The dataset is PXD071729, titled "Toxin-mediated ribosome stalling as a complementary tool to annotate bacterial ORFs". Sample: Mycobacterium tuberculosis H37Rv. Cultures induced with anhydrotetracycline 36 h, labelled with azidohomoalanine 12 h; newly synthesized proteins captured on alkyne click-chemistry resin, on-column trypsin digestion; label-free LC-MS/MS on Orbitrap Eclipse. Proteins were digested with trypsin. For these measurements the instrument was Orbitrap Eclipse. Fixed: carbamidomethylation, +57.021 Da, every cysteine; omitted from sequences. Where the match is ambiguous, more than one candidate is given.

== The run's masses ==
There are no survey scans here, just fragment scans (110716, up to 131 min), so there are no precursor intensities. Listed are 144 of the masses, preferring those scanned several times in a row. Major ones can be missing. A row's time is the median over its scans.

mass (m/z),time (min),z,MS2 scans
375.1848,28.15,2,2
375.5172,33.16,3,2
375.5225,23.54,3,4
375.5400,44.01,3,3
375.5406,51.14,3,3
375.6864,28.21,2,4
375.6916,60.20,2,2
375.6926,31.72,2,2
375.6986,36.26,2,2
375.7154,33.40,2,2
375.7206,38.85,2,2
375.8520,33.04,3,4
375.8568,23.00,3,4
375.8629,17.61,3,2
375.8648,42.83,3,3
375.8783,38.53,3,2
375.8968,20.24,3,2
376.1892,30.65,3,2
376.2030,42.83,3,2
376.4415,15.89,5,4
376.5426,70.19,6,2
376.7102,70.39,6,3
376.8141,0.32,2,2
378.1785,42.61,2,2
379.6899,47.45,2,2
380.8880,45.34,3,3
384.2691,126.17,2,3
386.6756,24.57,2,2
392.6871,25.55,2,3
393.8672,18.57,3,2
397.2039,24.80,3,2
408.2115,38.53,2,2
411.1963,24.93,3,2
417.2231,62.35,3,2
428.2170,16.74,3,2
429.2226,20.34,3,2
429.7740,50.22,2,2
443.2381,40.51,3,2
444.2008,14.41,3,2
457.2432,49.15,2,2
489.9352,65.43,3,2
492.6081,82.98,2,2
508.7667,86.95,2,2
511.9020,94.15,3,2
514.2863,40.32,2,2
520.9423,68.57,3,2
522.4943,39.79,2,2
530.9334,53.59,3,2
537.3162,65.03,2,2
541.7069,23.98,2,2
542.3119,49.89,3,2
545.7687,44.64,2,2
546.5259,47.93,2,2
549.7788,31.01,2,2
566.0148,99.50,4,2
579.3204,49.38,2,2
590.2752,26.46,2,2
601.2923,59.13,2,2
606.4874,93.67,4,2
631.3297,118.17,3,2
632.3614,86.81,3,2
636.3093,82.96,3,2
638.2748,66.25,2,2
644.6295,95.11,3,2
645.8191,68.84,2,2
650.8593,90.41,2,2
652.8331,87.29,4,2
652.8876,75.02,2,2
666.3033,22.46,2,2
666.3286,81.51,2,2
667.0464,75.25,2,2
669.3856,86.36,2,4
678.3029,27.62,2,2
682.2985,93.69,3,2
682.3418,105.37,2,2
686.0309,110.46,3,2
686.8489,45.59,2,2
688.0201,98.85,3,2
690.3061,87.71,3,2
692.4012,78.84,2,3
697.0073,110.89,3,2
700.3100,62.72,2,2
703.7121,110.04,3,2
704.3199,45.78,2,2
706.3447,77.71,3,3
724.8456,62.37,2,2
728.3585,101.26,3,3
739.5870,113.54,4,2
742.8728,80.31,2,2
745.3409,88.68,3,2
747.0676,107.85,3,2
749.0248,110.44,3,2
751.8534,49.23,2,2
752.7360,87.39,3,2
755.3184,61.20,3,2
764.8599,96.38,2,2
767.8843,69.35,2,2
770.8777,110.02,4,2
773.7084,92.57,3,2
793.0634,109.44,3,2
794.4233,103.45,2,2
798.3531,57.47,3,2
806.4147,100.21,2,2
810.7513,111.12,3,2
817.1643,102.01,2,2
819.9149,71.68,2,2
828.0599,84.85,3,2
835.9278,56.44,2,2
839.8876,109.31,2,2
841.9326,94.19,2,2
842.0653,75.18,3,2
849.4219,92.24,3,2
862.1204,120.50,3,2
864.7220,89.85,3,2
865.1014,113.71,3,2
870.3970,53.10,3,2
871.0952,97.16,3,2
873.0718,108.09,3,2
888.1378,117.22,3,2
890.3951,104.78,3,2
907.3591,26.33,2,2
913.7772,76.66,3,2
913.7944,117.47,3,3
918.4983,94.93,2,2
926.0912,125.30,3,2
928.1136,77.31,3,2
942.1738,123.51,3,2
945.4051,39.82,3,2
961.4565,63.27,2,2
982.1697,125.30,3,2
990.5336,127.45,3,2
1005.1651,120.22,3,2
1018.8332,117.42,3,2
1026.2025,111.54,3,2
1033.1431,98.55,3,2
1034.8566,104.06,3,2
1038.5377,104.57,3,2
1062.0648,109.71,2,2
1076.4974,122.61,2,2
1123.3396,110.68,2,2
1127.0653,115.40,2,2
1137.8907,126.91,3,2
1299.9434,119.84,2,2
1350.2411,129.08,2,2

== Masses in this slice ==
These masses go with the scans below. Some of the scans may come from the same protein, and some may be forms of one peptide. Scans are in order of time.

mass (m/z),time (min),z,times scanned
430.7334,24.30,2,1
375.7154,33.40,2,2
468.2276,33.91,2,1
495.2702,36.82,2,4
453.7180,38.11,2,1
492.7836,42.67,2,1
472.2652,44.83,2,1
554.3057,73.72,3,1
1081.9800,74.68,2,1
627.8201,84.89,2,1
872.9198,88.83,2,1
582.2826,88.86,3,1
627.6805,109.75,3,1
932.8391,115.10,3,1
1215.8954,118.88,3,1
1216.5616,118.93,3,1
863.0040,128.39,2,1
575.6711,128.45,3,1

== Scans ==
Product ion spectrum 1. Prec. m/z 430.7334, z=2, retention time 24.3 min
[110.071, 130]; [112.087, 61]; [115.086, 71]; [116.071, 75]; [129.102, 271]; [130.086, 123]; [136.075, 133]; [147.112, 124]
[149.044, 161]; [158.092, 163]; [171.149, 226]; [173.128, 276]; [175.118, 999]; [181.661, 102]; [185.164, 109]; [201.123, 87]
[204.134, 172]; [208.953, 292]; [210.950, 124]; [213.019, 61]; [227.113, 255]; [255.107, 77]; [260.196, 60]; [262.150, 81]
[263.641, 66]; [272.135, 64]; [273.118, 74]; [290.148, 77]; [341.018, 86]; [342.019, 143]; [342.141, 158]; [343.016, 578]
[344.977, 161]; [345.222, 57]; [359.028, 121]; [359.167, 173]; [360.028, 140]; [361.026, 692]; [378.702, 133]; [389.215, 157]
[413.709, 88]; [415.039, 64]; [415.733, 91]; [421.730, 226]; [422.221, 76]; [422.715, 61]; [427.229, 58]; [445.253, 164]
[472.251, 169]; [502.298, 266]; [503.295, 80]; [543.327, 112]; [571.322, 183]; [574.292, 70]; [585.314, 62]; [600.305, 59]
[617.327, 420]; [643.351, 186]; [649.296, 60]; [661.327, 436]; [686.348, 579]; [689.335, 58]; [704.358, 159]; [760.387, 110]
Peak labels: {"Imm-R-NH3": 112.087, "y1-NH3": 158.092, "y1": 175.118, "b2-NH3": 227.113, "y2-H2O": 272.135, "y2-NH3": 273.118, "y2": 290.148, "b3-NH3": 342.141, "b3": 359.167, "y6-NH3^2": 378.702, "y3": 389.215, "precursor-H2O^2": 421.730, "precursor-NH3^2": 422.221, "b4": 472.251, "y4": 502.298, "a5": 543.327, "b5": 571.322, "y5-NH3": 600.305, "y5": 617.327, "b6": 686.348}
Match: SRDLVDR, probability 0.99

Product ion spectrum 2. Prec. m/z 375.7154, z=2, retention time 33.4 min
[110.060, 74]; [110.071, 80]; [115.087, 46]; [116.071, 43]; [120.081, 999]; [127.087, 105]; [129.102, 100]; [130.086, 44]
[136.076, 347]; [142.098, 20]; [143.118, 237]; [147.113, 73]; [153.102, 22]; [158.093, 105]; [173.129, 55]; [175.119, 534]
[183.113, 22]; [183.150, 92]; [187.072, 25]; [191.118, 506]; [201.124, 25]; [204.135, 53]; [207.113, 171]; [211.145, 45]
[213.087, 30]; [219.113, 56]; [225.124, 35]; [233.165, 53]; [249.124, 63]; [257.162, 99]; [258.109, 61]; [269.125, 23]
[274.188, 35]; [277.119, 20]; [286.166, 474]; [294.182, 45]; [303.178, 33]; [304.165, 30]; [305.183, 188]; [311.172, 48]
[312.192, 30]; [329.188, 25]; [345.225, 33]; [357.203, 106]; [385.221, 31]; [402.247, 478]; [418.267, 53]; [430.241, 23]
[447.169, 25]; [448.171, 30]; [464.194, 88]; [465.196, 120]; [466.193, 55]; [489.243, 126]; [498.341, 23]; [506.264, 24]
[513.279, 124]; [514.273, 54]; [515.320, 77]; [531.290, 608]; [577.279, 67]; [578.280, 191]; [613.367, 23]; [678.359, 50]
Peak labels: no assignments
Match: unknown

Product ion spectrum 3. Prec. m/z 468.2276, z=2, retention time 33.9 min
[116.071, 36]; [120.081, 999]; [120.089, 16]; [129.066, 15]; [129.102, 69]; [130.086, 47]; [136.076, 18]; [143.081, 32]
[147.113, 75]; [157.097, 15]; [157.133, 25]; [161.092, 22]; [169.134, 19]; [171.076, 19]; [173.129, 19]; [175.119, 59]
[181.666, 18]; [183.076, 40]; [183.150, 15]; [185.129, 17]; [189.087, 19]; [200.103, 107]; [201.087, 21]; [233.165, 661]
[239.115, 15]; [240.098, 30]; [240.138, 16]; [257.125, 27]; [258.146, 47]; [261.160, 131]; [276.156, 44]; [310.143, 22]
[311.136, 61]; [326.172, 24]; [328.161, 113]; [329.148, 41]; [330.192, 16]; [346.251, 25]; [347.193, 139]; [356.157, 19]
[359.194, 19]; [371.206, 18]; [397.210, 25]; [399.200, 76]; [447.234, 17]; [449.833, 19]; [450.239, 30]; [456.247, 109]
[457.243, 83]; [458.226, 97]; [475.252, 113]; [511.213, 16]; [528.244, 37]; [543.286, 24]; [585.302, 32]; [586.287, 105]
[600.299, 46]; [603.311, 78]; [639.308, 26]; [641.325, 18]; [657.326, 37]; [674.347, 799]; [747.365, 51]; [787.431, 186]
Peak labels: {"Imm-F": 120.081, "y1-H2O": 129.102, "y1-NH3": 130.086, "y1": 147.113, "a2": 161.092, "b2-H2O": 171.076, "b2": 189.087, "internal PPD": 310.143, "y3": 359.194, "y4": 456.247, "y6": 600.299, "y7": 747.365}
Match: STFGSPPDK, probability 0.99
Likely interfering peptide: FLAQQAEK, charge 2, m/z 467.75; its peaks: b2 261.160, y2 276.156, y3 347.193, y4 475.252, y5 603.311, y6 674.347, y7 787.431

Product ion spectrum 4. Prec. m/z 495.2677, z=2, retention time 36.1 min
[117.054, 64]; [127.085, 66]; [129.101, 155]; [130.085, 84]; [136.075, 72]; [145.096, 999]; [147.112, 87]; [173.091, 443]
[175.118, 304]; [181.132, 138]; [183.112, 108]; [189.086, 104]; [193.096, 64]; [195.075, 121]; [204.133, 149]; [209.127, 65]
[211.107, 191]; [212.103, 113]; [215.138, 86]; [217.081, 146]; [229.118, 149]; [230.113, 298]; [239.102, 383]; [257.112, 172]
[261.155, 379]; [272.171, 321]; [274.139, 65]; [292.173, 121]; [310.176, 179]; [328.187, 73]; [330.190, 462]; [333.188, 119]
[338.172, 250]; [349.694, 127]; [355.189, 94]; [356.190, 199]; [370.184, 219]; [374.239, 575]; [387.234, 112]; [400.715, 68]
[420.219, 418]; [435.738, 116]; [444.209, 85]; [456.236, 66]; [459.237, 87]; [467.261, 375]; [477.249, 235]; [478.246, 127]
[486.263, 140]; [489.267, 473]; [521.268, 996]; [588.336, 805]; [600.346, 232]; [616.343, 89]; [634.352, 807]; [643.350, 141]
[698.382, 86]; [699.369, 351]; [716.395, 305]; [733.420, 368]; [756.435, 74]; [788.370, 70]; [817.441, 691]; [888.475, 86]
Peak labels: {"y1-H2O": 129.101, "y1-NH3": 130.085, "a2": 145.096, "y1": 147.112, "b2": 173.091, "y2": 204.133, "y3": 261.155, "b3": 274.139, "internal VDL": 328.187, "y7-H2O^2": 349.694, "y4": 374.239, "y8-NH3^2": 400.715, "y9-H2O^2": 435.738, "internal TQVD": 444.209, "precursor-H2O^2": 486.263, "y5": 489.267, "y6": 588.336, "y7-H2O": 698.382, "y7-NH3": 699.369, "y7": 716.395, "y8": 817.441, "y9": 888.475}
Match: TATQVDLGGK, probability 0.99

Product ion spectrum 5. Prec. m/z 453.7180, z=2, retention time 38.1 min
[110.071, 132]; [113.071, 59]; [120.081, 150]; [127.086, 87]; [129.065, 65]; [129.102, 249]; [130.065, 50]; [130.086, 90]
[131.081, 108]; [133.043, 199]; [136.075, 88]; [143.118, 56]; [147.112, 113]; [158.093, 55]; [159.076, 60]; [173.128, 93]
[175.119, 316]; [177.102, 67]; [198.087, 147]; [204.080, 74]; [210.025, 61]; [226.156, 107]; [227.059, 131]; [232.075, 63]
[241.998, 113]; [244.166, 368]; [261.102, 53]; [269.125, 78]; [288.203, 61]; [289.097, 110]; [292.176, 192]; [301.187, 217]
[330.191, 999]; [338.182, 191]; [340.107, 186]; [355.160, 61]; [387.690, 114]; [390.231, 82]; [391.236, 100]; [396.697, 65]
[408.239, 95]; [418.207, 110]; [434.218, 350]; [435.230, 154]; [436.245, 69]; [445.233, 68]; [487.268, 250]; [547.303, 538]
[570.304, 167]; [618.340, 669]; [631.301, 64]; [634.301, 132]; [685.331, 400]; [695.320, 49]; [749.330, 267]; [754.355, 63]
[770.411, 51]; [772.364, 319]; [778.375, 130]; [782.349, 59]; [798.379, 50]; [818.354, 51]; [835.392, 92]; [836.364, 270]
Peak labels: {"b2": 129.065, "Imm-C(cam)": 133.043, "y1-NH3": 158.093, "y1": 175.119, "a3": 261.102, "b3": 289.097, "y3": 434.218, "y4": 547.303, "y5": 618.340, "y6": 778.375, "y7": 835.392}
Match: AGCAICVR, probability 0.99
Likely interfering peptide: ASDM[Oxidation]WGPK, charge 2, m/z 454.20; its peaks: y1 147.112, b2 159.076, y2 244.166, y3 301.187, y4 487.268, y5 634.301, y6 749.330, y7 836.364

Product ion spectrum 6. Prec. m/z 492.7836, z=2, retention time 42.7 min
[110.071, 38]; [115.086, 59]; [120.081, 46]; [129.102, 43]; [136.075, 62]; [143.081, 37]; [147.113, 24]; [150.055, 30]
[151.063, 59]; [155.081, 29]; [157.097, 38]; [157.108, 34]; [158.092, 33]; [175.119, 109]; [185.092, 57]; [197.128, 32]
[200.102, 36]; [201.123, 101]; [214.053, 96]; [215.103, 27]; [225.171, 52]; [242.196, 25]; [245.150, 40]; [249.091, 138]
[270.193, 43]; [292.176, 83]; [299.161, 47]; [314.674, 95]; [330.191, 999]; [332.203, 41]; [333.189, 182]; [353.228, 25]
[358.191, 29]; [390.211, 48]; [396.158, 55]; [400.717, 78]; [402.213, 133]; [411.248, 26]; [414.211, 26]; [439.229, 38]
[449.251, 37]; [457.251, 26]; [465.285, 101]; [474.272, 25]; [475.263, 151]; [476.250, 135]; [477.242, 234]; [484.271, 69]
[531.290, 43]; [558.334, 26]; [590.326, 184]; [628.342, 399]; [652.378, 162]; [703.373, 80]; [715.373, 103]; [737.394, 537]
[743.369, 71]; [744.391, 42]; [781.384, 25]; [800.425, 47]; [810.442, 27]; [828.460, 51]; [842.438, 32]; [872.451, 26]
Peak labels: {"y1-H2O": 157.108, "y1-NH3": 158.092, "y1": 175.119, "a2": 242.196, "b2": 270.193, "y3": 333.189, "y7^2": 358.191, "precursor-NH3^2": 484.271, "b6": 652.378, "y7": 715.373, "b8": 810.442, "y8": 828.460}
Match: RIPGIDTGR, probability 0.90
Likely interfering peptide: TM[Oxidation]FISGASR, charge 2, m/z 493.24; its peaks: b2 249.091, y4 390.211, b3 396.158, y5 477.242, y6 590.326, y7 737.394

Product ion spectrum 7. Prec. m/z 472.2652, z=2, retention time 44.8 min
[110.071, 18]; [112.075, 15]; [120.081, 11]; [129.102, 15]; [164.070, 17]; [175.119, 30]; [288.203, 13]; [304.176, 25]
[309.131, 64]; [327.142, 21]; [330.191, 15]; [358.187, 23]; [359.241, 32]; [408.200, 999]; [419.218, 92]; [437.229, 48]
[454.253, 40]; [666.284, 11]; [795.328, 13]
Peak labels: no assignments
Match: no reliable match

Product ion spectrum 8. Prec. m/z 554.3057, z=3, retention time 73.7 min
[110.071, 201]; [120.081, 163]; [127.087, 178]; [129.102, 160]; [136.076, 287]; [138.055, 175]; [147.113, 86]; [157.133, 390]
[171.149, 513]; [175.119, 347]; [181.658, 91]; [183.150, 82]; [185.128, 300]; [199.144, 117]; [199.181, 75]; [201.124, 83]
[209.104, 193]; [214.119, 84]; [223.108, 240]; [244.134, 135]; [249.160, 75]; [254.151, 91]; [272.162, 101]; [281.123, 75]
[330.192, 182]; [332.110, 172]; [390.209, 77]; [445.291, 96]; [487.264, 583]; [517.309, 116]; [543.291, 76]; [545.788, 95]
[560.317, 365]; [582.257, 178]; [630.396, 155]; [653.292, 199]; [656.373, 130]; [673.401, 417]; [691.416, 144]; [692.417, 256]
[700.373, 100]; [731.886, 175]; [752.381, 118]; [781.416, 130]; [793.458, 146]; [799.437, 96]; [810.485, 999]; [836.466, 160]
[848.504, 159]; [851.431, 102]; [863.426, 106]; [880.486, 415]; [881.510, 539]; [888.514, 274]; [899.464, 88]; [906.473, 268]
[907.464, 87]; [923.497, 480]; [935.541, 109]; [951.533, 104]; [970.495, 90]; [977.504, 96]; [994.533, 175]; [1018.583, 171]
Peak labels: {"Imm-H": 110.071, "a2": 171.149, "y1": 175.119, "b2": 199.144, "y5^2": 244.134, "internal SDE": 332.110, "y4": 390.209, "y5": 487.264, "y14^2": 731.886, "y15^2": 781.416, "y8-NH3": 793.458, "y8": 810.485, "b8": 851.431, "y9": 881.510, "y10": 1018.583}
Match: VVSDEIHAPLIPSGAR, probability 0.99

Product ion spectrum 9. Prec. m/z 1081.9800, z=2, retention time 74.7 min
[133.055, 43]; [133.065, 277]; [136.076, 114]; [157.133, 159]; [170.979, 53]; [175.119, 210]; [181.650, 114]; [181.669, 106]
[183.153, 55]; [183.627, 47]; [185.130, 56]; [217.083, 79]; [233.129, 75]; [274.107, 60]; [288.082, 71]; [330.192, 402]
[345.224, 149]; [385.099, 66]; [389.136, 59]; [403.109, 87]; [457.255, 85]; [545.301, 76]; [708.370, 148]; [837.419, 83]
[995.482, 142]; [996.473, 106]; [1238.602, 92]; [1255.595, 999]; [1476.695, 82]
Peak labels: {"Imm-Y": 136.076, "a2": 157.133, "y1": 175.119, "b2": 185.130, "internal DT": 217.083, "internal DDG": 288.082, "y3": 345.224, "internal DDGD": 403.109, "y5": 545.301, "y6": 708.370, "y7": 837.419, "y9": 995.482, "y11": 1255.595}
Match: AIDDGDTGYPYGTEYAEAVR, probability 0.90

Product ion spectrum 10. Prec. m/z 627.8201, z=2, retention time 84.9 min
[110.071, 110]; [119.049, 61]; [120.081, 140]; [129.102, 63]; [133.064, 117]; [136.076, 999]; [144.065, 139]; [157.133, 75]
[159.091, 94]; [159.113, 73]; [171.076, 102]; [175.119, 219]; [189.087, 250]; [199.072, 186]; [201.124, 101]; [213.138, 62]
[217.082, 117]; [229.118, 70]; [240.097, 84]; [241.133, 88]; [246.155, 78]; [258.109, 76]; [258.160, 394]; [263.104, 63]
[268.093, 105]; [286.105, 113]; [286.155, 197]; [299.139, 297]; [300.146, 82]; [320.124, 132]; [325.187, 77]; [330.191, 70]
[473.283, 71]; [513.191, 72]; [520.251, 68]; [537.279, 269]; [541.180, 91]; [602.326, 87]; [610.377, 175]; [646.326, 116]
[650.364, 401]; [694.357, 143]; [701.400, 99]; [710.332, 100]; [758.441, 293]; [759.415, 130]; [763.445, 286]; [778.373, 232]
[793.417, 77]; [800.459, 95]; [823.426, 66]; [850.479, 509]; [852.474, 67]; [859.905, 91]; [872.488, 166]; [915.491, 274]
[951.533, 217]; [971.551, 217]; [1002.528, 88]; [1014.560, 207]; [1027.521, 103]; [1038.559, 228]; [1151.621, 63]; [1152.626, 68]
Peak labels: {"Imm-F": 120.081, "y1": 175.119, "a2": 189.087, "b2-H2O": 199.072, "b2": 217.082, "b3-H2O": 286.105, "y4-NH3": 520.251, "y4": 537.279, "y5": 650.364, "y6": 763.445, "y7": 850.479, "y8": 951.533, "y9": 1038.559}
Match: DTSTSLLNFTR, probability 0.99
Likely interfering peptide: YYGGCEHVDVVENLAR, charge 3, m/z 627.62; its peaks: y2 246.155, y4 473.283, y5 602.326, y6 701.400, y7 800.459, y8 915.491, y9 1014.560, y10 1151.621

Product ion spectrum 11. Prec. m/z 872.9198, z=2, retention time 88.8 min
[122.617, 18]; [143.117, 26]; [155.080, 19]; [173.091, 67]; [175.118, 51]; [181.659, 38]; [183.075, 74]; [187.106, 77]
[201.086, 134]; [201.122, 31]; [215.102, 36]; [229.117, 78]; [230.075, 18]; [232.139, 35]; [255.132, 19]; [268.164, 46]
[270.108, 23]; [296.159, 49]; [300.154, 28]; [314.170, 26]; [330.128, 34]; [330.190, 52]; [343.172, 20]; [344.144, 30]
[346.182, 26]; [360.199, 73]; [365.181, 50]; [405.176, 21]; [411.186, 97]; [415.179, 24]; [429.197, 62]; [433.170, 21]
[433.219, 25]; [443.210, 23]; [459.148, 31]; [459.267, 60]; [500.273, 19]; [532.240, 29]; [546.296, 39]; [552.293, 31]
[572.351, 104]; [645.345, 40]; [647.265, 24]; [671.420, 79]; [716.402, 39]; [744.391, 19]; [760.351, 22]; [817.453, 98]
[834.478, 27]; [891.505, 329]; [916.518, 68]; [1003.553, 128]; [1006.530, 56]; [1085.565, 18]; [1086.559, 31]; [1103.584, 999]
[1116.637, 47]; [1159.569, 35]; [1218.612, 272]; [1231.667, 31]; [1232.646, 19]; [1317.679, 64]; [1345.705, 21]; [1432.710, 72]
Peak labels: {"y1": 175.118, "a2": 187.106, "b2": 215.102, "b3": 344.144, "y11": 1159.569}
Match: DVEELSDEVLNAGAQR, probability 0.85; else something unlisted, probability 0.15
Likely interfering peptide: EAIDVDPDGYVLVQGR, charge 2, m/z 873.44; its peaks: b2 201.086, y2 232.139, b3 314.170, y3 360.199, b4 429.197, y4 459.267, y5 572.351, y6 671.420, y7 834.478, y8 891.505, y9 1006.530, y10 1103.584, y11 1218.612, y12 1317.679, y13 1432.710

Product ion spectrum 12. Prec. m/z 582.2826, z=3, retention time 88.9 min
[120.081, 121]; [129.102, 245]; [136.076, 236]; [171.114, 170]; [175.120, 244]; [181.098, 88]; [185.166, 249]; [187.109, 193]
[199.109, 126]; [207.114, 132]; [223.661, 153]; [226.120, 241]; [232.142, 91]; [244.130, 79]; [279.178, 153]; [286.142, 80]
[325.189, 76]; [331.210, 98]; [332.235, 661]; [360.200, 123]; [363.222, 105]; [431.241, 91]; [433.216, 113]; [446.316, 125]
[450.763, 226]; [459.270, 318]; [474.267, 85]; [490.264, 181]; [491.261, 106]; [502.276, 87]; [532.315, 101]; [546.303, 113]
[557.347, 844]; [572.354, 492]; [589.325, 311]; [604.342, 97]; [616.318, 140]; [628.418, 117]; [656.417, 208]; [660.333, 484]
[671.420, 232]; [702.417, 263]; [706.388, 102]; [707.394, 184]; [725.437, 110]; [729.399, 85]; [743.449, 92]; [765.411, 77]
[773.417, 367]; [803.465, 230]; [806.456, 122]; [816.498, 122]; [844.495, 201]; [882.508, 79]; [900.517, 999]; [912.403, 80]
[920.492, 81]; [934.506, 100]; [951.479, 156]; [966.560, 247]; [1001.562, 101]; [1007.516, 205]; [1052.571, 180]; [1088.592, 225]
Peak labels: {"y1": 175.120, "a2": 187.109, "y4": 431.241, "y5": 502.276, "y6": 616.318, "y7": 729.399}
Match: DVEELSDEVLNAGAQR, probability 0.90
Likely interfering peptide: EAIDVDPDGYVLVQGR, charge 3, m/z 582.63; its peaks: y2 232.142, y3 360.200, y4 459.270, y5 572.354, y6 671.420, b9 912.403

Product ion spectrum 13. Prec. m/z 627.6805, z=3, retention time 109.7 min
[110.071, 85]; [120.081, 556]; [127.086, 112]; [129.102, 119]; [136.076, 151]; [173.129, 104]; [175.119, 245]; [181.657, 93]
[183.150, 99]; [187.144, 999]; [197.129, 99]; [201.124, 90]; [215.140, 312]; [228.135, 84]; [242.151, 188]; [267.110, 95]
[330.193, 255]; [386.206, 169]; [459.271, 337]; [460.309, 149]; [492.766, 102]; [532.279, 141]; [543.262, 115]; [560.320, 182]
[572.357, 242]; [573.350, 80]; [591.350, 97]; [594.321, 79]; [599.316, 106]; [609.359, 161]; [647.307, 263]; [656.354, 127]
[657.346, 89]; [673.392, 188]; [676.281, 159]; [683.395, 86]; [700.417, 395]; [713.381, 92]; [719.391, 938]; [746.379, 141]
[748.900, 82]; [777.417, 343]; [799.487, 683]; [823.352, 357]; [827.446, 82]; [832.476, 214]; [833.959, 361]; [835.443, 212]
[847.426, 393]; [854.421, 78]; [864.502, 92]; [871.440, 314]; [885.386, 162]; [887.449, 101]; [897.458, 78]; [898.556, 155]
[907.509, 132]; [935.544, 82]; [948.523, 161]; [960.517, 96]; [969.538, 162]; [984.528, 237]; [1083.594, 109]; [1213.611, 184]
Peak labels: {"Imm-H": 110.071, "Imm-Y": 136.076, "y1": 175.119, "a2": 187.144, "b2-H2O": 197.129, "b2": 215.140, "internal LGA": 242.151, "y12^2": 713.381, "y6": 719.391, "y13^2": 748.900, "y14^2": 777.417, "y7": 832.476, "y15^2": 833.959, "y8": 969.538, "y10": 1213.611}
Match: TLLGALVDEHLPGVQYR, probability 0.99
Likely interfering peptide: EHFDFFPLTVDVEER, charge 3, m/z 627.30; its peaks: b2 267.110, y4 532.279, y5 647.307, b5 676.281, y6 746.379, b6 823.352, y7 847.426

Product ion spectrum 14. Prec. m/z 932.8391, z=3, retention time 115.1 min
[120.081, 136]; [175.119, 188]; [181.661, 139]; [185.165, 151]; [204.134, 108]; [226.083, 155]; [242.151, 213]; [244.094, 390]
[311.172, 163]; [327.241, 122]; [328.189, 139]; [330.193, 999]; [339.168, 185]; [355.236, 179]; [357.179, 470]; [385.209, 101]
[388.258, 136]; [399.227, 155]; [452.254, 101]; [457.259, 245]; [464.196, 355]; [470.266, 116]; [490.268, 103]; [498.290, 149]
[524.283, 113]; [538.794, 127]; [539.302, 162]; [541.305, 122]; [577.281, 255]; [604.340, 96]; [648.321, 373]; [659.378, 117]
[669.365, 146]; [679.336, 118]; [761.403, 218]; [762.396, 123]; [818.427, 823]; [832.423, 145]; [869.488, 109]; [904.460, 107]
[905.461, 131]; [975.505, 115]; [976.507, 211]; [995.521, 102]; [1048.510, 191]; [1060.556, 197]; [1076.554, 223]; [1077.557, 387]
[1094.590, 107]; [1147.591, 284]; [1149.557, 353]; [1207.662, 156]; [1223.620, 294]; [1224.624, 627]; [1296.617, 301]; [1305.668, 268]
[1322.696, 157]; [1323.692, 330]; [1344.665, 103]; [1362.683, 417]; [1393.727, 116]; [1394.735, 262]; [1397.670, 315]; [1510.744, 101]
Peak labels: {"y1": 175.119, "a2": 185.165, "internal GLA": 242.151, "b3": 328.189, "internal IGLA": 355.236, "b4": 399.227, "y8-H2O^2": 457.259, "y3": 464.196, "b5": 498.290, "y4": 577.281, "y5": 648.321, "b7": 669.365, "y6": 761.403, "y7": 818.427, "b10": 995.521, "y9": 1060.556, "b11-NH3": 1077.557, "b11": 1094.590, "y10": 1147.591, "b12": 1207.662, "y12": 1305.668, "y13-H2O": 1344.665, "y13": 1362.683}
Match: VLDAVGNPQTVLLLGGTSEIGLAICER with an M+1 precursor, probability 0.99

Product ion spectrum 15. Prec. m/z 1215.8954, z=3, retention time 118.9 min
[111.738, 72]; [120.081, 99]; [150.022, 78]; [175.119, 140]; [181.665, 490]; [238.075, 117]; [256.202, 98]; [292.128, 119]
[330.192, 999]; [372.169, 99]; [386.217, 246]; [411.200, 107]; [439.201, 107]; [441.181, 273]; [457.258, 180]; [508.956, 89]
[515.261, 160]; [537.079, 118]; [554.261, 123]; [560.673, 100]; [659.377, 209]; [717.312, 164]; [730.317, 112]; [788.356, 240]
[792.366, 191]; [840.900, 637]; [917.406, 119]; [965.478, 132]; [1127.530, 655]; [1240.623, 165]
Peak labels: {"Imm-F": 120.081, "y1": 175.119, "internal NWA": 372.169, "y3": 386.217, "b5-H2O": 439.201, "internal DPPM": 441.181, "y4": 515.261, "y6": 717.312, "y7": 788.356, "y14^2": 792.366, "y15^2": 840.900, "y8": 917.406, "y10": 1127.530, "y11": 1240.623}
Match: GLGNDEIVFINWAYEEDPPMDLPLEASDEPNR, probability 0.90

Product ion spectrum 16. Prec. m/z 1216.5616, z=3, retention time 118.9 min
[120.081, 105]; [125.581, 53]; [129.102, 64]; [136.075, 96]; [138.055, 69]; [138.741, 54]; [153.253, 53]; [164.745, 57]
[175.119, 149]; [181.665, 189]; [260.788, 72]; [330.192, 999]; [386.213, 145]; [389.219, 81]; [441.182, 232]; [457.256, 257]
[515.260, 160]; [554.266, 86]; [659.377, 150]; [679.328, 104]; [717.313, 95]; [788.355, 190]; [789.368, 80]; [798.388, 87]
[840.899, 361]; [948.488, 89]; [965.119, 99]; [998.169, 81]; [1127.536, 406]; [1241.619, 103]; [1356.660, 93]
Peak labels: {"Imm-F": 120.081, "Imm-Y": 136.075, "y1": 175.119, "y3": 386.213, "internal DPPM": 441.182, "y4": 515.260, "internal PPMDL": 554.266, "y6": 717.313, "y7": 788.355, "b8": 798.388, "y15^2": 840.899, "y10": 1127.536}
Match: GLGNDEIVFINWAYEEDPPMDLPLEASDEPNR with an M+2 precursor, probability 0.80; else GLGNDEIVFIN[Deamidated]WAYEEDPPMDLPLEASDEPNR with an M+1 precursor, probability 0.05; else something unlisted, probability 0.15

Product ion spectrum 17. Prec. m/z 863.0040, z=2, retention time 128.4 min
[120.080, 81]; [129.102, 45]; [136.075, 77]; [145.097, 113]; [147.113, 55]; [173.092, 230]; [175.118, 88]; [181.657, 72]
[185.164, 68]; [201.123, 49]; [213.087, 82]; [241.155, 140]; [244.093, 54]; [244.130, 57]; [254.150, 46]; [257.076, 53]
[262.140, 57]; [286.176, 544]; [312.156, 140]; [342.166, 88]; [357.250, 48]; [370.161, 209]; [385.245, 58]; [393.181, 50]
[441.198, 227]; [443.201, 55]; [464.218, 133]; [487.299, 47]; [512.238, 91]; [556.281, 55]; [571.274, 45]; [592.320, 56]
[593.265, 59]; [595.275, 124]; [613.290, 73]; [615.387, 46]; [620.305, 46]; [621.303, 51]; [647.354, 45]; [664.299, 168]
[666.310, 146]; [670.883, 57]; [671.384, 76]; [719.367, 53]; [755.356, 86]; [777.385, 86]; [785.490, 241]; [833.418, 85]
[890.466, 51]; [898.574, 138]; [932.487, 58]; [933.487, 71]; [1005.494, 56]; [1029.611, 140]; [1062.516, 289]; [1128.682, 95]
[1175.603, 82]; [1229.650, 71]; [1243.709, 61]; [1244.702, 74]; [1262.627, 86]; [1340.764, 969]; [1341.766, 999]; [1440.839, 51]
Peak labels: {"a2": 145.097, "b2": 173.092, "y1": 175.118, "b3": 286.176, "internal VPD": 312.156, "a4": 357.250, "b4": 385.245, "internal PDVML": 556.281, "y5": 615.387, "y12^2": 670.883, "y12^2+i": 671.384, "y7": 785.490, "y8": 898.574, "y9": 1029.611, "y10": 1128.682, "y11": 1243.709, "y11+i": 1244.702, "y12": 1340.764, "y12+i": 1341.766}
Match: TAIVPDVMLGIVEVLR, probability 0.99

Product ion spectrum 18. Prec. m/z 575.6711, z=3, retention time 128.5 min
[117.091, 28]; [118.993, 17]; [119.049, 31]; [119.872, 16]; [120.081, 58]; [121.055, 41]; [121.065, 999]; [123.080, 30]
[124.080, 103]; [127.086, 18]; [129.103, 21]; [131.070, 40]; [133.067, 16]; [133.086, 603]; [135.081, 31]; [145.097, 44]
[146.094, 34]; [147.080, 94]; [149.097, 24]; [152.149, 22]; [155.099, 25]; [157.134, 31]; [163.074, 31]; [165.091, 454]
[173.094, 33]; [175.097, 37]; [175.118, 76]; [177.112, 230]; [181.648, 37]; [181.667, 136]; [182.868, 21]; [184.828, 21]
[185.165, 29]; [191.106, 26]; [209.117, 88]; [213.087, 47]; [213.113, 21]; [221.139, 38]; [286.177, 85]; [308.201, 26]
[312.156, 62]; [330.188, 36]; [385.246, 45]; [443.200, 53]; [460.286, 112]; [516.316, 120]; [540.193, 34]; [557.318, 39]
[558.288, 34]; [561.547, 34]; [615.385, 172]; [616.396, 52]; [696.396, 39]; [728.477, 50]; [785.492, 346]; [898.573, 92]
Same neutral mass as scan 17, at another charge and at about the same time. Shared peaks include that scan's b2, b3, b4, y1, y5, y7 and y8.
Peak labels: {"a2": 145.097, "b2": 173.094, "y1": 175.118, "b3": 286.177, "y5^2": 308.201, "internal VPD": 312.156, "b4": 385.246, "internal PDVM": 443.200, "y4": 516.316, "y5": 615.385, "b7": 696.396, "y6": 728.477, "y7": 785.492, "y8": 898.573}
Match: TAIVPDVMLGIVEVLR, probability 0.99

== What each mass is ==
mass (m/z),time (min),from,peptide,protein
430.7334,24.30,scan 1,SRDLVDR,Rv2952
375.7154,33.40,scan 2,unknown,-
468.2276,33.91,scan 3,STFGSPPDK,Rv0508
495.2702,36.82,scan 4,TATQVDLGGK,Rv2952
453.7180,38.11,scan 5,AGCAICVR,Rv0508
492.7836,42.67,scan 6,RIPGIDTGR,Conserved protein (O07196)
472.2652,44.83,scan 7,unknown,-
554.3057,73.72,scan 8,VVSDEIHAPLIPSGAR,Rv2294
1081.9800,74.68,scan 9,AIDDGDTGYPYGTEYAEAVR,Rv2294
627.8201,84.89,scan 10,DTSTSLLNFTR,treS
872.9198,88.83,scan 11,DVEELSDEVLNAGAQR,Conserved protein (O07196)
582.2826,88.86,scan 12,DVEELSDEVLNAGAQR,Conserved protein (O07196)
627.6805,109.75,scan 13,TLLGALVDEHLPGVQYR,Rv2294
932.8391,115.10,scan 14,VLDAVGNPQTVLLLGGTSEIGLAICER with an M+1 precursor,dprE2
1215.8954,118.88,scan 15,GLGNDEIVFINWAYEEDPPMDLPLEASDEPNR,Rv2952
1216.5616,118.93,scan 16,GLGNDEIVFINWAYEEDPPMDLPLEASDEPNR with an M+2 precursor (uncertain),Rv2952
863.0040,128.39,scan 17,TAIVPDVMLGIVEVLR,Rv2294
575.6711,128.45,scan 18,TAIVPDVMLGIVEVLR,Rv2294

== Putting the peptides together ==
- Scans 1, 4, 15 and 16: 3 peptides of Phthiotriol/phenolphthiotriol dimycocerosates methyltransferase (Rv2952, P9WIN3). These scans cover residues 33-64, 73-82 and 224-230 of its 270 residues.
- Scans 3 and 5: 2 peptides of Uncharacterized protein Rv0508 (Rv0508, P9WKS9). These scans cover residues 12-19 and 86-94 of its 97 residues.
- Scans 6, 11 and 12: 2 peptides of Conserved protein (Rv2694c, O07196). These scans cover residues 22-37 and 87-95 of its 122 residues.
- Scans 8, 9, 13, 17 and 18: 4 peptides of Putative cystathionine beta-lyase (Rv2294, P9WQ83). These scans cover residues 53-72, 89-104, 201-216 and 301-317 of its 407 residues.